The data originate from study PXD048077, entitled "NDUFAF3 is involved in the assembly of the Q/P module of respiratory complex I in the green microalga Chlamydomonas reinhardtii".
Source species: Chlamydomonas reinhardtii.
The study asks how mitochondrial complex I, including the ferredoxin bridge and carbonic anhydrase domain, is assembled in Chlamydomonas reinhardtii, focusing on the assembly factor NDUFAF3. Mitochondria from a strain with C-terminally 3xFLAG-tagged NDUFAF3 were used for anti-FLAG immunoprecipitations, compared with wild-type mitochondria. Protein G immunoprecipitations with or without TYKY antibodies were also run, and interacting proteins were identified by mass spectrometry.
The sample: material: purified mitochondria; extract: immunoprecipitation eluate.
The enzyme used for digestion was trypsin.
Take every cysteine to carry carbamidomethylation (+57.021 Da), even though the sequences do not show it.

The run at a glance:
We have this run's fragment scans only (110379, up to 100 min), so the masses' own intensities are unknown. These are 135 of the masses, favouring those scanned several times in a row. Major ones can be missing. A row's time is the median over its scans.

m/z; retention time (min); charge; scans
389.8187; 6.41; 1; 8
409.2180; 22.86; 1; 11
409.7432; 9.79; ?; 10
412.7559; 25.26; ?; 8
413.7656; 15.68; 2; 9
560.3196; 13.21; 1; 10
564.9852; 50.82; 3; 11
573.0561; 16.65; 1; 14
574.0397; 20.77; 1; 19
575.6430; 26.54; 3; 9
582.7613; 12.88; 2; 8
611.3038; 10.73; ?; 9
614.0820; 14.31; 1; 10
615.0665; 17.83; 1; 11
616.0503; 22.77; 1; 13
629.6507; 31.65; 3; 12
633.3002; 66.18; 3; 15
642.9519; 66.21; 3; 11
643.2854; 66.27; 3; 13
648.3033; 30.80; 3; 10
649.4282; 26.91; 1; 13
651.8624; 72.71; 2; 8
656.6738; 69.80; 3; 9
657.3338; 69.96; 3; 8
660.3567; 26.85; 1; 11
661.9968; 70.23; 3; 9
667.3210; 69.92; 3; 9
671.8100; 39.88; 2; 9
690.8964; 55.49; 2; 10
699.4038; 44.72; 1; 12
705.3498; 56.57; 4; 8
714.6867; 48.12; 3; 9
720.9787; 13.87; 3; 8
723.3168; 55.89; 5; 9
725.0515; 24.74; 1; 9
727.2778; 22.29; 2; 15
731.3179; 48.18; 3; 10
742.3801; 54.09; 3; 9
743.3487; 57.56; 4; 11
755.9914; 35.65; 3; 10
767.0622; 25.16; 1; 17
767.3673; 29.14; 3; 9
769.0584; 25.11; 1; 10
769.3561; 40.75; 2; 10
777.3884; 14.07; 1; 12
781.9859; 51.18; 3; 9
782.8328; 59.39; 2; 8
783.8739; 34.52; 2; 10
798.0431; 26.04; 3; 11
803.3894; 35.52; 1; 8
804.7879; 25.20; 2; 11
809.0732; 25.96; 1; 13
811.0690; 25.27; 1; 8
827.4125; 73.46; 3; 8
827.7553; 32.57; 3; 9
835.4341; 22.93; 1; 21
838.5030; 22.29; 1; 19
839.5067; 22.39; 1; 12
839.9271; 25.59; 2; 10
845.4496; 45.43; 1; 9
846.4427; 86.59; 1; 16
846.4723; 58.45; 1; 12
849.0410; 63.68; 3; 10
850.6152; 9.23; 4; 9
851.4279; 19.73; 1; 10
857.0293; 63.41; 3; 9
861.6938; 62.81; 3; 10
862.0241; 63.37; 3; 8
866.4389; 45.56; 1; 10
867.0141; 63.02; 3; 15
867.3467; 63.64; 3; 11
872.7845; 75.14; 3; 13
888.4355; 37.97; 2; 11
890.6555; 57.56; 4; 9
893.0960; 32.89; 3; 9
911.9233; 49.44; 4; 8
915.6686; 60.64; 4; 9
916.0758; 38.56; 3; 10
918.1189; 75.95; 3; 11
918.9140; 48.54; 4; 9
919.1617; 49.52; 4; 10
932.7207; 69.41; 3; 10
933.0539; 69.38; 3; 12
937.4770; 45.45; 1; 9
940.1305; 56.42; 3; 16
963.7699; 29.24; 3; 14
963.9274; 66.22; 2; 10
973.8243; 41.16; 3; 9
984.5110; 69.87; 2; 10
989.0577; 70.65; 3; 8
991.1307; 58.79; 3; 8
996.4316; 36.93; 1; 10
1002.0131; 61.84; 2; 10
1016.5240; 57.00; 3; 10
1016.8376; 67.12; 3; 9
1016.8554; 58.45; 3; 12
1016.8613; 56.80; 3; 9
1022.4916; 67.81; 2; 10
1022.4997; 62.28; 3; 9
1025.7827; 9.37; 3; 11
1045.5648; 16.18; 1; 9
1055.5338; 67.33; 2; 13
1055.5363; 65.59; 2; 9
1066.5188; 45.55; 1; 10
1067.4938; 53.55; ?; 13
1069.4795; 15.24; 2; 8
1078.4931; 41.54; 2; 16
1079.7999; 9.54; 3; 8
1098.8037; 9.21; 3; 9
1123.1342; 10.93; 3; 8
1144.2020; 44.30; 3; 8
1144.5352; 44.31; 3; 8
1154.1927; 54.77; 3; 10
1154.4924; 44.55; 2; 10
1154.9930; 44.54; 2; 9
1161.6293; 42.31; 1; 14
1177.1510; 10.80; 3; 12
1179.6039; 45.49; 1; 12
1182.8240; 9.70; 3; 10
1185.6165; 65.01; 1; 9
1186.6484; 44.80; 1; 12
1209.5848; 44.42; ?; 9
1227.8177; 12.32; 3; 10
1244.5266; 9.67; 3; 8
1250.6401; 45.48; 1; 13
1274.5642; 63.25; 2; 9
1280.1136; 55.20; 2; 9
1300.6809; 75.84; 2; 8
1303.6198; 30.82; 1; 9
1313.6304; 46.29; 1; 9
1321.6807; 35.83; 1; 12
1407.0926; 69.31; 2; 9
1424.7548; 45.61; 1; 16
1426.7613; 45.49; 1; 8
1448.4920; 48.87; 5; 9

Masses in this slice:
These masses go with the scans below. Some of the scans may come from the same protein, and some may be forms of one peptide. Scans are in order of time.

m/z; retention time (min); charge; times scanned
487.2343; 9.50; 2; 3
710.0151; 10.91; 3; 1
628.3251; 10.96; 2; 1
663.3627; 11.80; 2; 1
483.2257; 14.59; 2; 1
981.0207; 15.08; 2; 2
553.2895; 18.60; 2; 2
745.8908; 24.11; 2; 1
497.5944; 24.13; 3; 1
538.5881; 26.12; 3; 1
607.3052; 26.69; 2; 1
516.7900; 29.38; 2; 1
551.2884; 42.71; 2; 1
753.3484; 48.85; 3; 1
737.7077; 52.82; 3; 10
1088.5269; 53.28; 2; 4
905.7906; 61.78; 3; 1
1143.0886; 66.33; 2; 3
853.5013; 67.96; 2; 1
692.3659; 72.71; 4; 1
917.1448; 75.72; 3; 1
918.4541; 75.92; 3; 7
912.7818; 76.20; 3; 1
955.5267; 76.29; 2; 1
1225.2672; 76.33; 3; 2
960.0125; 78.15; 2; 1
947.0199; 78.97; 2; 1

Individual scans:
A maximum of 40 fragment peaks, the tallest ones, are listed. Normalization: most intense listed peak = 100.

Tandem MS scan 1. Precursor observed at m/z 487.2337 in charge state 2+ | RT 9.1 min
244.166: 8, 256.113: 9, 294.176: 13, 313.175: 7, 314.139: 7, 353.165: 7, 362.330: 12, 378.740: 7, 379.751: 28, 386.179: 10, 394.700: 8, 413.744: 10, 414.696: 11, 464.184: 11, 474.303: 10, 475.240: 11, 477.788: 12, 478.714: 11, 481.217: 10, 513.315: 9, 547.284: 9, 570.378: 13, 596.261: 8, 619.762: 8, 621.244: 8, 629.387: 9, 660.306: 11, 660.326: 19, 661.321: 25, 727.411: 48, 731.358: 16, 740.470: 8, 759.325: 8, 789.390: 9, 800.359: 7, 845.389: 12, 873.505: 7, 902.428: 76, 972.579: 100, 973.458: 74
Ions assigned: 475.24 = y3, 660.33 = y5, 731.36 = y6, 394.70 = y7 2+, 845.39 = y8, 902.43 = y9, 386.18 = y7-NH3 2+, 414.70 = y8-NH3 2+, 481.22 = b7-H2O, 478.71 = p-NH3 2+, 973.46 = p
Likeliest peptide: AGGGANAYHR
P(correct): 0.99

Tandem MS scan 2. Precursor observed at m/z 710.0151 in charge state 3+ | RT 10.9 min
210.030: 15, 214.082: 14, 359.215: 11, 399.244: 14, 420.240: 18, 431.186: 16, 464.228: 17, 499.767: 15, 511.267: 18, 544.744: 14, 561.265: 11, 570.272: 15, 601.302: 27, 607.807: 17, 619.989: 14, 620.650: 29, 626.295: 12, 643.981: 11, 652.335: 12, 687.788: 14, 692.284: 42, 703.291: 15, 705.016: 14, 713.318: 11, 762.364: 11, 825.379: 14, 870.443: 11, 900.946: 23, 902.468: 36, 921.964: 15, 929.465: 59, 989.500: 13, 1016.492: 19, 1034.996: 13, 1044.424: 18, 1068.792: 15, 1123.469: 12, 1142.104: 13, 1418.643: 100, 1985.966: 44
Ions assigned: 902.47 = y9, 989.50 = y10, 652.34 = y14 2+, 900.95 = y21 2+, 929.47 = y22 2+, 1985.97 = y24, 825.38 = b12, 607.81 = y13-H2O 2+, 464.23 = b7-H2O
Likeliest peptide: AAGAGPGAGSGAAGSVSGSSDGKPVR
P(correct): 0.60

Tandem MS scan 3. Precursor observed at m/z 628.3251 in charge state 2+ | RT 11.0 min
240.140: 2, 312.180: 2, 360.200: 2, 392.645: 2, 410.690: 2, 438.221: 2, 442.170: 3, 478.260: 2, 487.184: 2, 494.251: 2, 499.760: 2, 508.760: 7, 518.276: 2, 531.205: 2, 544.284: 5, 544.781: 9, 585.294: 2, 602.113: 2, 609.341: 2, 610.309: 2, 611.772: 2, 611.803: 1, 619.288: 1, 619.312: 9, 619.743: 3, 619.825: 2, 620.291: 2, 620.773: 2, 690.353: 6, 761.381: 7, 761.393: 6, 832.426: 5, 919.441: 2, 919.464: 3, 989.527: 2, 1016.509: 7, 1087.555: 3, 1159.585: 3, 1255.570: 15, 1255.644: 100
Ions assigned: 360.20 = y4, 518.28 = y6, 619.31 = y7, 690.35 = y8, 761.39 = y9, 832.43 = y10, 919.46 = y11, 1016.51 = y12, 508.76 = y12 2+, 1087.56 = y13, 544.28 = y13 2+, 499.76 = y12-H2O 2+, 1255.64 = p
Likeliest peptide: PAAPSAAATASAGGR
P(correct): 0.99

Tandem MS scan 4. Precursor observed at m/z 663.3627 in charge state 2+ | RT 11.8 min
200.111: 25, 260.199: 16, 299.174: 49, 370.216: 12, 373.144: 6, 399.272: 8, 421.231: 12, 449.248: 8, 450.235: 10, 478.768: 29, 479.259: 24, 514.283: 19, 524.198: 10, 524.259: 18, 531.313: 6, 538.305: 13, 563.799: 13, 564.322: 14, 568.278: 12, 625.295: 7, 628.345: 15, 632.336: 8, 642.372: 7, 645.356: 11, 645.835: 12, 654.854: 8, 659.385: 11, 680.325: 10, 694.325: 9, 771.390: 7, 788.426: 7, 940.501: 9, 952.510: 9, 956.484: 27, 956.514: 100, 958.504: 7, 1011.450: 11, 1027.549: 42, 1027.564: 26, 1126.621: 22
Ions assigned: 659.39 = y5, 788.43 = y6, 956.51 = y8, 478.77 = y8 2+, 1027.55 = y9, 514.28 = y9 2+, 1126.62 = y10, 299.17 = b3, 538.31 = b6, 399.27 = y3-NH3, 771.39 = y6-NH3, 421.23 = y7-H2O 2+, 449.25 = b5-H2O, 450.24 = b5-NH3, 654.85 = p-NH3 2+
Likeliest peptide: AQVAPAEQDKLR
P(correct): 0.90

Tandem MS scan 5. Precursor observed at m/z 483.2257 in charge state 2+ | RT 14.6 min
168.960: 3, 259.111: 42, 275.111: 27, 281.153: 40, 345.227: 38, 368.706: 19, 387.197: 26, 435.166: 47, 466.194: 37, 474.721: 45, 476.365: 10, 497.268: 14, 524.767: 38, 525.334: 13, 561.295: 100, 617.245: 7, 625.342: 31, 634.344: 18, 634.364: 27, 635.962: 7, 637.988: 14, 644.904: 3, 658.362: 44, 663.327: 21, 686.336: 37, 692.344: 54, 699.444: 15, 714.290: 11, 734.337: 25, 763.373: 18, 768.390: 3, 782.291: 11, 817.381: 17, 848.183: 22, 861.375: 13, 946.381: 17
Ions assigned: 345.23 = y3, 561.30 = y5, 281.15 = y5 2+, 692.34 = y6, 763.37 = y7, 861.38 = y8-NH3
Likeliest peptide: SDAMSEGLR
P(correct): 0.95

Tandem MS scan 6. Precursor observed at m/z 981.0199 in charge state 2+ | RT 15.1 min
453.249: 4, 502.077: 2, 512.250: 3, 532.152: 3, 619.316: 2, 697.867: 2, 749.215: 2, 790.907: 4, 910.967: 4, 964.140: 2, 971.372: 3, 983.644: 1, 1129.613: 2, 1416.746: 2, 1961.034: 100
Ions assigned: 619.32 = y7, 453.25 = b6, 1129.61 = b13, 697.87 = y16-NH3 2+, 1961.03 = p
Likeliest peptide: AAPAAAPRPAAPSAAATASAGGR
P(correct): 0.60

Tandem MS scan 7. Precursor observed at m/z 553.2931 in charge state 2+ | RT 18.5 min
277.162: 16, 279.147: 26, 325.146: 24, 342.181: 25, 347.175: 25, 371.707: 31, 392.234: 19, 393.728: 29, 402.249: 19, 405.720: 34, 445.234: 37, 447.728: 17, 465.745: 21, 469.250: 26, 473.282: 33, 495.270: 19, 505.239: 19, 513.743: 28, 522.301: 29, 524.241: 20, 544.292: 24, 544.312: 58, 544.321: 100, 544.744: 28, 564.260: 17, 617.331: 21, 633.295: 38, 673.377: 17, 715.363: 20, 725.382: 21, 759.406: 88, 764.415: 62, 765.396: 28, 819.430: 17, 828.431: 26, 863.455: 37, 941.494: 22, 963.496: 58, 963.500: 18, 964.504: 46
Ions assigned: 402.25 = y4, 473.28 = y5, 544.32 = y6, 759.41 = y8, 963.50 = y10, 347.18 = b4, 633.30 = b7, 445.23 = y9-NH3 2+, 544.29 = p-H2O 2+
Likeliest peptide: AAGFSQAAAVGR
P(correct): 0.90

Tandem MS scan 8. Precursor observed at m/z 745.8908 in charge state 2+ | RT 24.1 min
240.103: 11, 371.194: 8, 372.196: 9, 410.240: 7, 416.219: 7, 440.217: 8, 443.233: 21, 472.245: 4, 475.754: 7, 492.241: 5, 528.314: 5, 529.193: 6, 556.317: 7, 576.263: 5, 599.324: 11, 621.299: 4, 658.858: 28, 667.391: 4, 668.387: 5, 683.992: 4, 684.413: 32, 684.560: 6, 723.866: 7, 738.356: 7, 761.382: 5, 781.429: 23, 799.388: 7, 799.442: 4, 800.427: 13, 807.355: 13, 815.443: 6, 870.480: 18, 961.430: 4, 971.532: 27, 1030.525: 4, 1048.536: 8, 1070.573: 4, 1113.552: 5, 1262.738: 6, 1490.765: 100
Ions assigned: 443.23 = y5, 556.32 = y6, 684.41 = y7, 799.44 = y8, 870.48 = y9, 971.53 = y10, 658.86 = y13 2+, 621.30 = b6, 807.36 = b8, 1048.54 = b10, 667.39 = y7-NH3, 781.43 = y8-H2O, 599.32 = y12-H2O 2+, 371.19 = b4-H2O, 1030.53 = b10-H2O, 1490.77 = p
Likeliest peptide: SSTLMTADKLGPGGR
P(correct): 0.99

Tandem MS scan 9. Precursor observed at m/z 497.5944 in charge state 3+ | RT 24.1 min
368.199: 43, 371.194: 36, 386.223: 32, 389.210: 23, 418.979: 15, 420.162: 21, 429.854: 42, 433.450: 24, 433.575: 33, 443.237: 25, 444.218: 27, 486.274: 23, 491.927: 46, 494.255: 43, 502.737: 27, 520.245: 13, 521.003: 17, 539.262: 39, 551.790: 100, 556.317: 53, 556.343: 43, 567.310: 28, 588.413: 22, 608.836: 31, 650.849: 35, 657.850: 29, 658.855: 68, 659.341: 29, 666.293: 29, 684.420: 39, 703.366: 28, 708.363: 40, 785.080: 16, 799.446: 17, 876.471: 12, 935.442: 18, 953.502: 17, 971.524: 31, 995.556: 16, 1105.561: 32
The same neutral mass as scan 8, at another charge and at about the same time. The peaks in common include that scan's y5, y6, y7, y8, y10 and y13 2+.
Ions assigned: 443.24 = y5, 556.32 = y6, 684.42 = y7, 799.45 = y8, 971.52 = y10, 486.27 = y10 2+, 551.79 = y11 2+, 658.86 = y13 2+, 389.21 = b4, 520.25 = b5, 935.44 = b9, 1105.56 = b11, 371.19 = b4-H2O
Likeliest peptide: SSTLMTADKLGPGGR
P(correct): 0.99

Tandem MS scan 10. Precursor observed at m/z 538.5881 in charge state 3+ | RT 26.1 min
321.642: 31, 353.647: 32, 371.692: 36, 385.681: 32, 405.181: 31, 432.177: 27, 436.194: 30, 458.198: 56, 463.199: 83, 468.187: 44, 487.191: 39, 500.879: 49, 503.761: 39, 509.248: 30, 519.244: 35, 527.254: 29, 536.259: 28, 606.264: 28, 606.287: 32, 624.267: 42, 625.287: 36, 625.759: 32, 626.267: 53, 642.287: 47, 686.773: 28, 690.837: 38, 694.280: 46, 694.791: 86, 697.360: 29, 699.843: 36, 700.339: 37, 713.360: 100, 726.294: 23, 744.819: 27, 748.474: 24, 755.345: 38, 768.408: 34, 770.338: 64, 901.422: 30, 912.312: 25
Ions assigned: 527.25 = y4, 642.29 = y5, 321.64 = y5 2+, 770.34 = y7, 385.68 = y7 2+, 625.76 = y11 2+, 694.28 = y12 2+, 713.36 = b6, 901.42 = b8, 509.25 = y4-H2O, 624.27 = y5-H2O, 487.19 = internal-HFSD
Likeliest peptide: LIHFSDMGADENHK
P(correct): 0.99

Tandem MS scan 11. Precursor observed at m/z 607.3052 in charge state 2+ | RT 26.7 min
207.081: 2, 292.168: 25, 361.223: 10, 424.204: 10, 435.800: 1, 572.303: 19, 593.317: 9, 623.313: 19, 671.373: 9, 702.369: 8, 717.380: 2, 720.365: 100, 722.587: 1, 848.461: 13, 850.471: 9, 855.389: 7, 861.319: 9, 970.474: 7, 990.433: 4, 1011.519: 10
Ions assigned: 623.31 = y5, 720.37 = y6, 848.46 = y7, 1011.52 = y8
Likeliest peptide: AMYKPFDSVR
P(correct): 0.99

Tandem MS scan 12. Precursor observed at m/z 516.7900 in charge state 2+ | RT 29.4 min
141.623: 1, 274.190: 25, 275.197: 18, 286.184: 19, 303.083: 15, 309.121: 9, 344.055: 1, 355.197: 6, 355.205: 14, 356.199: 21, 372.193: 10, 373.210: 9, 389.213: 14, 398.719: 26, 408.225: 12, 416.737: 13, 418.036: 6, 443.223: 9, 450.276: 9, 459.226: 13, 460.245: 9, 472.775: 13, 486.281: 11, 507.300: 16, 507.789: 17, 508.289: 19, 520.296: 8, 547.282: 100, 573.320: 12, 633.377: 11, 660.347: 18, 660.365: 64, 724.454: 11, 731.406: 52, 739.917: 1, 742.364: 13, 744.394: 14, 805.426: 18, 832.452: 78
Ions assigned: 274.19 = y2, 389.21 = y3, 460.25 = y4, 547.28 = y5, 660.37 = y6, 731.41 = y7, 832.45 = y8, 416.74 = y8 2+, 373.21 = b4, 573.32 = b6, 372.19 = y3-NH3, 443.22 = y4-NH3, 355.20 = b4-H2O, 507.79 = p-H2O 2+, 508.29 = p-H2O 2+ 13C
Likeliest peptide: SLTAISADVR
P(correct): 0.99

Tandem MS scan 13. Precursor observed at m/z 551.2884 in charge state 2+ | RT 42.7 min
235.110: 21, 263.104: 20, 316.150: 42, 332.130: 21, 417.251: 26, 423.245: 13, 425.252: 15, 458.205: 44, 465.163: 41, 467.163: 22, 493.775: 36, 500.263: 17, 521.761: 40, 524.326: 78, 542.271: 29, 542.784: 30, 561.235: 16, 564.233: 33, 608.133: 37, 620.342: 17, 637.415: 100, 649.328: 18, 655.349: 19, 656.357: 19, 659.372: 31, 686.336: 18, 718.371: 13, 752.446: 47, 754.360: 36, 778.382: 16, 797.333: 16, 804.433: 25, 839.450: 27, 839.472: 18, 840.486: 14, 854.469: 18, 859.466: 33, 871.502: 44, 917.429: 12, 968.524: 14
Ions assigned: 524.33 = y4, 637.42 = y5, 752.45 = y6, 839.47 = y7, 493.78 = y8 2+, 263.10 = b2, 465.16 = b4, 968.52 = y8-H2O, 332.13 = b3-H2O, 235.11 = a2, 542.78 = p-NH3 2+, 316.15 = internal-SDI
Likeliest peptide: DFSDIVLHR
P(correct): 0.99

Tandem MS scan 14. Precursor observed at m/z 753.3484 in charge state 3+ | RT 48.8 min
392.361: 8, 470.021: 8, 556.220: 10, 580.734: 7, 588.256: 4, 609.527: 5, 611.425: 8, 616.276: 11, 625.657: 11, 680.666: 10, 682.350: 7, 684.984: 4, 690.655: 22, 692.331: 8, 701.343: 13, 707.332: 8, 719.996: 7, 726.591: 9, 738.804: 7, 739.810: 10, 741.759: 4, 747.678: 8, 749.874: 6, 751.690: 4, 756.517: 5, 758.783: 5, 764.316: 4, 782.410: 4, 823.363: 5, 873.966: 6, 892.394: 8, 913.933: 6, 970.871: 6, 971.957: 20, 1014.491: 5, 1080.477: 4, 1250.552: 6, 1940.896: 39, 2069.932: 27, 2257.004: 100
Ions assigned: none
Likeliest peptide: no peptide assigned

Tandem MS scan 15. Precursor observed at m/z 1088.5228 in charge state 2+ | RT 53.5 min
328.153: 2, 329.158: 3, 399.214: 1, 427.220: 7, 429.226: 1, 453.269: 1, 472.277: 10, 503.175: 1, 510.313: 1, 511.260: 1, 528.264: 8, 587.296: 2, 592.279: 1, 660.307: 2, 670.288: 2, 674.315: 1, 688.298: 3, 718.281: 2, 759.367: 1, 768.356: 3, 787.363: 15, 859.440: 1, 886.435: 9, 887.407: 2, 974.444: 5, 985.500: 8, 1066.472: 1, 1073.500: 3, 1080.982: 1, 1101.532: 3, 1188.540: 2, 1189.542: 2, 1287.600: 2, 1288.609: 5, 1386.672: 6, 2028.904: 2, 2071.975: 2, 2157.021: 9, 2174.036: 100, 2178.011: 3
Ions assigned: 886.44 = y8, 985.50 = y9, 1101.53 = b9, 1188.54 = b10, 1287.60 = b11, 887.41 = b16 2+, 528.26 = y10-NH3 2+, 1189.54 = b10 13C, 1288.61 = b11 13C
Likeliest peptide: SLRCLVDPCSVASCPAQPR selected as M+3
P(correct): 0.45

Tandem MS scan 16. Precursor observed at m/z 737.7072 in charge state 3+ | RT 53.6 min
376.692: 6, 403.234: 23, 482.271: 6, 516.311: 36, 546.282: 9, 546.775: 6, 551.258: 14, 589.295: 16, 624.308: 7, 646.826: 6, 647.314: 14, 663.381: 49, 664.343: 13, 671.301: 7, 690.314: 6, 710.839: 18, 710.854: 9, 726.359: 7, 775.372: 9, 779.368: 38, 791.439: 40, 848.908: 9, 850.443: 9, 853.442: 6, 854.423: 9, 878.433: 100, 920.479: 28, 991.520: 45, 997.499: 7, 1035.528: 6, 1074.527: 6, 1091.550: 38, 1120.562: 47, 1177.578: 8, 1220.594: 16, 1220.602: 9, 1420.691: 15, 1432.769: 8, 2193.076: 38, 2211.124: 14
Ions assigned: 403.23 = y4, 516.31 = y5, 663.38 = y6, 791.44 = y7, 920.48 = y8, 1091.55 = y10, 546.28 = y10 2+, 1220.59 = y11, 551.26 = b5, 664.34 = b6, 779.37 = b7, 878.43 = b8, 991.52 = b9, 1120.56 = b10, 1177.58 = b11, 589.30 = b11 2+, 1420.69 = b13, 710.84 = b13 2+, 997.50 = b18 2+, 1074.53 = y10-NH3, 647.31 = b6-NH3, 850.44 = a8
Likeliest peptide: LGEHNIDVLEGNEQFINAAK
P(correct): 0.99

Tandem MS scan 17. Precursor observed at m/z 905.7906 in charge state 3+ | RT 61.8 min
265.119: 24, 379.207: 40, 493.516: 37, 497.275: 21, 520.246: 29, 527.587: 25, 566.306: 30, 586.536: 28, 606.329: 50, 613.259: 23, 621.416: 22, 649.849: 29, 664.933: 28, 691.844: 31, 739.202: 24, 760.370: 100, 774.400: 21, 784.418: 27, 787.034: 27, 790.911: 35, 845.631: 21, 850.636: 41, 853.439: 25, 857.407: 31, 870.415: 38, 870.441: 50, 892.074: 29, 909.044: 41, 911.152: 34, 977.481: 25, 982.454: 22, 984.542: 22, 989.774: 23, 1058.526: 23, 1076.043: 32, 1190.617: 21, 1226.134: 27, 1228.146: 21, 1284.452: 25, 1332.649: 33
Ions assigned: 379.21 = y3, 606.33 = y6, 870.44 = y8, 1332.65 = y12, 977.48 = y18 2+, 265.12 = b2, 691.84 = b13 2+, 857.41 = b16-H2O 2+
Likeliest peptide: TYN[+0.9840]GKPVPPELQGADYITYAGVTMK selected as M+1
P(correct): 0.55
Lower-ranked matches: TYNGKPVPPELQGADYITYAGVTMK selected as M+2, probability 0.10
Either deamidation, or the instrument picked a heavier isotope.

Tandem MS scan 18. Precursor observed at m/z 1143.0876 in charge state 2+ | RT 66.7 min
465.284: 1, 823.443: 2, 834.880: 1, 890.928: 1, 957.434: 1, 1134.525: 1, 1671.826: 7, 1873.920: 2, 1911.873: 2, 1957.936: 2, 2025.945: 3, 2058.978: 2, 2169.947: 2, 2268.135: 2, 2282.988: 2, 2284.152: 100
Ions assigned: 1957.94 = y17, 2058.98 = y18, 465.28 = b4, 823.44 = b7, 834.88 = b15 2+, 2025.95 = b18
Likeliest peptide: IITHPNFN[+0.9840]GNTLDN[+0.9840]DIMLIK
P(correct): 0.40
Lower-ranked matches: IITHPNFN[+0.9840]GN[+0.9840]TLDNDIMLIK, probability 0.30; IITHPNFNGN[+0.9840]TLDN[+0.9840]DIMLIK, probability 0.10
The peaks do not settle the modification site.

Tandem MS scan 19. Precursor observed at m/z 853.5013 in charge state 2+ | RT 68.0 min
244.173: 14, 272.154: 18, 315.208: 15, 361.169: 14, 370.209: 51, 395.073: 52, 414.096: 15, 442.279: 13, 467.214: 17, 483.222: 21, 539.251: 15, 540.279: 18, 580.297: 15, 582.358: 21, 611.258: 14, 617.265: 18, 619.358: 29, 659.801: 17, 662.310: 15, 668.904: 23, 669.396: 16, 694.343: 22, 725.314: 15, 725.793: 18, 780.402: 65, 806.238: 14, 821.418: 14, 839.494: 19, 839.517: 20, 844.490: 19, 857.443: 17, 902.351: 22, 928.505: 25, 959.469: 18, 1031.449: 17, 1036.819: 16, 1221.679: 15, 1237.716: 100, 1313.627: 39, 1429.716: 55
Ions assigned: 839.52 = y8, 1237.72 = y12, 619.36 = y12 2+, 668.90 = y13 2+, 370.21 = b5, 844.49 = p-H2O 2+
Likeliest peptide: VAAGAVPVMAPALALAQR
P(correct): 0.60

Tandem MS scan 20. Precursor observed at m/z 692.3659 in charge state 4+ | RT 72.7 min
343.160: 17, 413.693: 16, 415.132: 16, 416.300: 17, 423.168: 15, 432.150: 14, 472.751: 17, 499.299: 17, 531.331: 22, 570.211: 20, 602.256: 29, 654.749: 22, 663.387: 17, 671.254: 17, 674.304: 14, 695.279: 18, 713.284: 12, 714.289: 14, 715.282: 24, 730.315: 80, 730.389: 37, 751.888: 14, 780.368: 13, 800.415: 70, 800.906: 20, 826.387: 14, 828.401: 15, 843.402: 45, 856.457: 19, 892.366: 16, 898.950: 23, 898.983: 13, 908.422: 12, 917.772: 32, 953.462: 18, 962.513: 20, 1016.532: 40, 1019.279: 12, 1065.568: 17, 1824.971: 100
Ions assigned: 416.30 = y3, 531.33 = y4, 856.46 = y14 2+, 1824.97 = y15, 962.51 = y16 2+, 432.15 = b4, 602.26 = b6, 730.32 = b7, 843.40 = b8, 415.13 = b4-NH3, 713.28 = b7-NH3, 826.39 = b8-NH3, 343.16 = internal-GDLG
Likeliest peptide: QMGDLGQIVLLPELDIRNDDDIKR
P(correct): 0.90

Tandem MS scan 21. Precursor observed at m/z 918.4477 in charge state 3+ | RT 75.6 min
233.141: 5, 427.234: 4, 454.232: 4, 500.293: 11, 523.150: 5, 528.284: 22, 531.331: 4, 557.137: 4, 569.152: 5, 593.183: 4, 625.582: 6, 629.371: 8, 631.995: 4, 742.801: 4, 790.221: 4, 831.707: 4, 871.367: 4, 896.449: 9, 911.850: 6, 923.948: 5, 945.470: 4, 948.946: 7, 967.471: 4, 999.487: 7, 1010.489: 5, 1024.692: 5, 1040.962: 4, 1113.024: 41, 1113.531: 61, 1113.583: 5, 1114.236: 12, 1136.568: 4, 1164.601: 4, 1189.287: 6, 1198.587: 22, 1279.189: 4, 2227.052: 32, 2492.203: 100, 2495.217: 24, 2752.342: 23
Ions assigned: none
Likeliest peptide: no reliable match

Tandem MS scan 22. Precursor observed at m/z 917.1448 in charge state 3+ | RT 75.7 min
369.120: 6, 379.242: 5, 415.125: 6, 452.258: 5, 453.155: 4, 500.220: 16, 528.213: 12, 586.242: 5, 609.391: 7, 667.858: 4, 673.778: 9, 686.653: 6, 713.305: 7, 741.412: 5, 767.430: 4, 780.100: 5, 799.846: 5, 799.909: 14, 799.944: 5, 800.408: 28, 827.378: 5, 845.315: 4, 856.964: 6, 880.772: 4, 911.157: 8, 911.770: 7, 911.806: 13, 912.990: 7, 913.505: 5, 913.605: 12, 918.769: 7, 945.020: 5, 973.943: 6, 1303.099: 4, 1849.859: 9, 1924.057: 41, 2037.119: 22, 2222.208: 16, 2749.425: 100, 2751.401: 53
Ions assigned: 799.91 = y13 2+, 912.99 = y15 2+, 1924.06 = y16, 2037.12 = y17, 2222.21 = y19, 415.13 = b4, 528.21 = b5, 713.31 = b7, 500.22 = a5, 911.16 = p-H2O 3+, 2749.43 = p
Likeliest peptide: [-17.0265]-QMGDLGQIVLLPELDIRNDDDIKR
P(correct): 0.90

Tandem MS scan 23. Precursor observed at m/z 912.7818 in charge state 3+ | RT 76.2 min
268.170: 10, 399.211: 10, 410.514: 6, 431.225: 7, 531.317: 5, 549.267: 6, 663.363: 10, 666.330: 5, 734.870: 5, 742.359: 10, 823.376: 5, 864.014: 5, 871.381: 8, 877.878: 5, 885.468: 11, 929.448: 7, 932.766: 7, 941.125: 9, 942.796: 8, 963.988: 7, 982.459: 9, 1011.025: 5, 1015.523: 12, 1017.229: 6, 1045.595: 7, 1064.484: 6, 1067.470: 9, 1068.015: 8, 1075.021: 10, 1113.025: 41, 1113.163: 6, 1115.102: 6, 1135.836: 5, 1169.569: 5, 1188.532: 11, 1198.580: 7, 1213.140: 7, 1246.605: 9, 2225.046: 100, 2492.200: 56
Ions assigned: 2225.05 = y19, 1113.03 = y19 2+, 1169.57 = y20 2+, 2492.20 = y22, 1246.61 = y22 2+
Likeliest peptide: MLPGLPMTSPLATEDYVEEMLRDK
P(correct): 0.60

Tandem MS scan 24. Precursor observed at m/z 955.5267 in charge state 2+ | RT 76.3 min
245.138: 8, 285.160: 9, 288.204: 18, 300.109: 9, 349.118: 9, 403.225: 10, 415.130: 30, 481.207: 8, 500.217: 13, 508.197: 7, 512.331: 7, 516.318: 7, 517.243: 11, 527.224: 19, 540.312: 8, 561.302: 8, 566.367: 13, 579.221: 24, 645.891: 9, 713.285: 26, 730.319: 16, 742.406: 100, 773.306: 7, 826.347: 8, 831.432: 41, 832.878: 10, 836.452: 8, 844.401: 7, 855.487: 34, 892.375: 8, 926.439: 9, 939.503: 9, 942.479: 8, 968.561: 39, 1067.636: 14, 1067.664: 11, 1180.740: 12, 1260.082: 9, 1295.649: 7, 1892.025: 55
Ions assigned: 288.20 = y2, 403.23 = y3, 516.32 = y4, 742.41 = y6, 855.49 = y7, 968.56 = y8, 1067.64 = y9, 1180.74 = y10, 730.32 = b7, 942.48 = b9, 645.89 = y11-H2O 2+, 415.13 = b4-NH3, 527.22 = b5-H2O, 713.29 = b7-NH3
Likeliest peptide: QMGDLGQIVLLPELDIR
P(correct): 0.99

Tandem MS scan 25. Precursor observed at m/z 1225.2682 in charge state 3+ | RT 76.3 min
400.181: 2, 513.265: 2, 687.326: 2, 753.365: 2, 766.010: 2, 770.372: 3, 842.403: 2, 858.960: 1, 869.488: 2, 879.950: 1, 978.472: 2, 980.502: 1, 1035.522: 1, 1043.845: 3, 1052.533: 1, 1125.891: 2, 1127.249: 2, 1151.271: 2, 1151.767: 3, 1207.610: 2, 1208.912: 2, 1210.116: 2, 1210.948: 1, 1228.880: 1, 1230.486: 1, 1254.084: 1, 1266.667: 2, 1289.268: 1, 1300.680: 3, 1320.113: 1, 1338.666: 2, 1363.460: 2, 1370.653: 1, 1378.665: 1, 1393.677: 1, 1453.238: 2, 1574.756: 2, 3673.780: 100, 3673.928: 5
Ions assigned: 1035.52 = y10, 1052.53 = y19 2+, 1125.89 = y30 3+, 400.18 = b4, 770.37 = b7, 1370.65 = b12, 1320.11 = b23 2+, 1393.68 = y13-NH3, 1254.08 = b22-NH3 2+, 3673.78 = p
Likeliest peptide: [+42.0106]-AANTEQLTEEQIAEFKEAFALFDKDGDGTITTK
P(correct): 0.35

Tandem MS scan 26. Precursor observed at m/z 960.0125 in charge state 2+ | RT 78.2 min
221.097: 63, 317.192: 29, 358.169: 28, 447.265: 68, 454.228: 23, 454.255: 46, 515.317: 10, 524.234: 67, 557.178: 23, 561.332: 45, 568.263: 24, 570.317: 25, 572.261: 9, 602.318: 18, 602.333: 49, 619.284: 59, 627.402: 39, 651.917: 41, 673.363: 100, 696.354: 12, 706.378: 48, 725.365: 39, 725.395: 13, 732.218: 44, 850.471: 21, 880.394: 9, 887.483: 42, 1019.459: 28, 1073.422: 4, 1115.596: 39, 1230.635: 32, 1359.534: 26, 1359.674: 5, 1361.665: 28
Ions assigned: 317.19 = y3, 602.33 = y6, 673.36 = y7, 887.48 = y9, 1115.60 = y11, 1230.64 = y12, 1359.67 = y13, 447.27 = b4
Likeliest peptide: YGLLLEDLDTLAGDIAAR
P(correct): 0.90

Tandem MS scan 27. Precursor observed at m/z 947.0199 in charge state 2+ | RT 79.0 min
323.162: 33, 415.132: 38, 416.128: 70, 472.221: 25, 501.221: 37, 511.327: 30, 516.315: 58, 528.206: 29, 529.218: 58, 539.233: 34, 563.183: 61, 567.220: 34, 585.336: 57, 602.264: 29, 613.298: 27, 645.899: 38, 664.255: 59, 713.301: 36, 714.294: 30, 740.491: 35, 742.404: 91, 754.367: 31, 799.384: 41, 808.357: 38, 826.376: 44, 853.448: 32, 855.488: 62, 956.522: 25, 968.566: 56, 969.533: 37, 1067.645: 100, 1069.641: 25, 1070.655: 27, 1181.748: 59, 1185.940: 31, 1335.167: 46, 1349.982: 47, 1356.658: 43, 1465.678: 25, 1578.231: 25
Relative to scan 24, the neutral mass is about 17.01 Da lighter. Shared peaks include that scan's y4, y6, y7, y8 and y9. Shifted by that mass: that scan's b7 to 713.30.
Ions assigned: 516.32 = y4, 742.40 = y6, 855.49 = y7, 968.57 = y8, 1067.65 = y9, 415.13 = b4, 528.21 = b5, 713.30 = b7, 826.38 = b8, 645.90 = y11-H2O 2+, 567.22 = b6-H2O, 808.36 = b8-H2O
Likeliest peptide: [-17.0265]-QMGDLGQIVLLPELDIR
P(correct): 0.99

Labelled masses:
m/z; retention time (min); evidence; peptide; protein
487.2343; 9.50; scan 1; AGGGANAYHR; Uncharacterized protein (A8J815)
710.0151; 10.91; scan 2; AAGAGPGAGSGAAGSVSGSSDGKPVR (uncertain); Selenide, water dikinase (A0A2K3CZ09), if the peptide is right
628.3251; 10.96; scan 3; PAAPSAAATASAGGR; Acetyltransferase component of pyruvate dehydrogenase complex (A0A2K3DCF4)
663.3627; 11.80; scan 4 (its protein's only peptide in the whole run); AQVAPAEQDKLR; Aminotransferase class V domain-containing protein (A0A2K3DJ46) (rests on one peptide)
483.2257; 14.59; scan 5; SDAMSEGLR; AAA+ ATPase domain-containing protein (A0A2K3DV76)
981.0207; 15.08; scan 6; AAPAAAPRPAAPSAAATASAGGR (uncertain); Acetyltransferase component of pyruvate dehydrogenase complex (A0A2K3DCF4), if the peptide is right
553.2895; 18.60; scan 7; AAGFSQAAAVGR; Selenide, water dikinase (A0A2K3CZ09)
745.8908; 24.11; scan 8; SSTLMTADKLGPGGR; Putative NADH:ubiquinone oxidoreductase 39 kDa subunit (Q6V506)
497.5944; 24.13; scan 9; SSTLMTADKLGPGGR; Putative NADH:ubiquinone oxidoreductase 39 kDa subunit (Q6V506)
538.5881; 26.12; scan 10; LIHFSDMGADENHK; Putative NADH:ubiquinone oxidoreductase 39 kDa subunit (Q6V506)
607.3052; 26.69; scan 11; AMYKPFDSVR; Putative NADH:ubiquinone oxidoreductase 39 kDa subunit (Q6V506)
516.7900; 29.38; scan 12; SLTAISADVR; Acetyltransferase component of pyruvate dehydrogenase complex (A0A2K3DCF4)
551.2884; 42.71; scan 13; DFSDIVLHR; AAA+ ATPase domain-containing protein (A0A2K3DV76)
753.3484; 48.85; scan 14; unassigned; -
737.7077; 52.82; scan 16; LGEHNIDVLEGNEQFINAAK; Trypsin (P00761) of Sus scrofa, a contaminant
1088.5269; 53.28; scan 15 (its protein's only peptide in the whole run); SLRCLVDPCSVASCPAQPR selected as M+3 (only a guess); Kazal-like domain-containing protein (A0A2K3CR06), if the peptide is right (rests on one peptide)
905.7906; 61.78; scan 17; TYN[+0.9840]GKPVPPELQGADYITYAGVTMK selected as M+1 (uncertain); Uncharacterized protein (A8J815), if the peptide is right
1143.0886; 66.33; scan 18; IITHPNFN[+0.9840]GNTLDN[+0.9840]DIMLIK (only a guess); Trypsin (P00761) of Sus scrofa, a contaminant, if the peptide is right
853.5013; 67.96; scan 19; VAAGAVPVMAPALALAQR (uncertain); Selenide, water dikinase (A0A2K3CZ09), if the peptide is right
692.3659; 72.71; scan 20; QMGDLGQIVLLPELDIRNDDDIKR; Putative NADH:ubiquinone oxidoreductase 39 kDa subunit (Q6V506)
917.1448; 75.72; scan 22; [-17.0265]-QMGDLGQIVLLPELDIRNDDDIKR; Putative NADH:ubiquinone oxidoreductase 39 kDa subunit (Q6V506)
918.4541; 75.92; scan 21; unassigned; -
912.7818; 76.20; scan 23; MLPGLPMTSPLATEDYVEEMLRDK (uncertain); Putative NADH:ubiquinone oxidoreductase 39 kDa subunit (Q6V506), if the peptide is right
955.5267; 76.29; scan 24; QMGDLGQIVLLPELDIR; Putative NADH:ubiquinone oxidoreductase 39 kDa subunit (Q6V506)
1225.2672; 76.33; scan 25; [+42.0106]-AANTEQLTEEQIAEFKEAFALFDKDGDGTITTK (only a guess); Calmodulin (P04352), if the peptide is right
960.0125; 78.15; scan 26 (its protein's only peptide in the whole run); YGLLLEDLDTLAGDIAAR; HotDog ACOT-type domain-containing protein (A0A2K3CUX0) (rests on one peptide)
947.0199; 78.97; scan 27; [-17.0265]-QMGDLGQIVLLPELDIR; Putative NADH:ubiquinone oxidoreductase 39 kDa subunit (Q6V506)

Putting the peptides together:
- Scans 3 and 12: 2 peptides of Acetyltransferase component of pyruvate dehydrogenase complex (CHLRE_09g386735v5, A0A2K3DCF4). These scans cover residues 303-317 and 510-519 of its 623 residues. Scan 6 may belong here too.
- Scans 5 and 13: 2 peptides of AAA+ ATPase domain-containing protein (CHLRE_03g144967v5, A0A2K3DV76). These scans cover residues 320-328 and 427-435 of its 621 residues.
- Scans 8, 9, 10, 11, 20, 22, 24 and 27: 5 peptides of Putative NADH:ubiquinone oxidoreductase 39 kDa subunit (CHLRE_10g434450v5, Q6V506). These scans cover residues 34-48, 96-119, 166-179 and 303-312 of its 397 residues. Scan 23 may belong here too.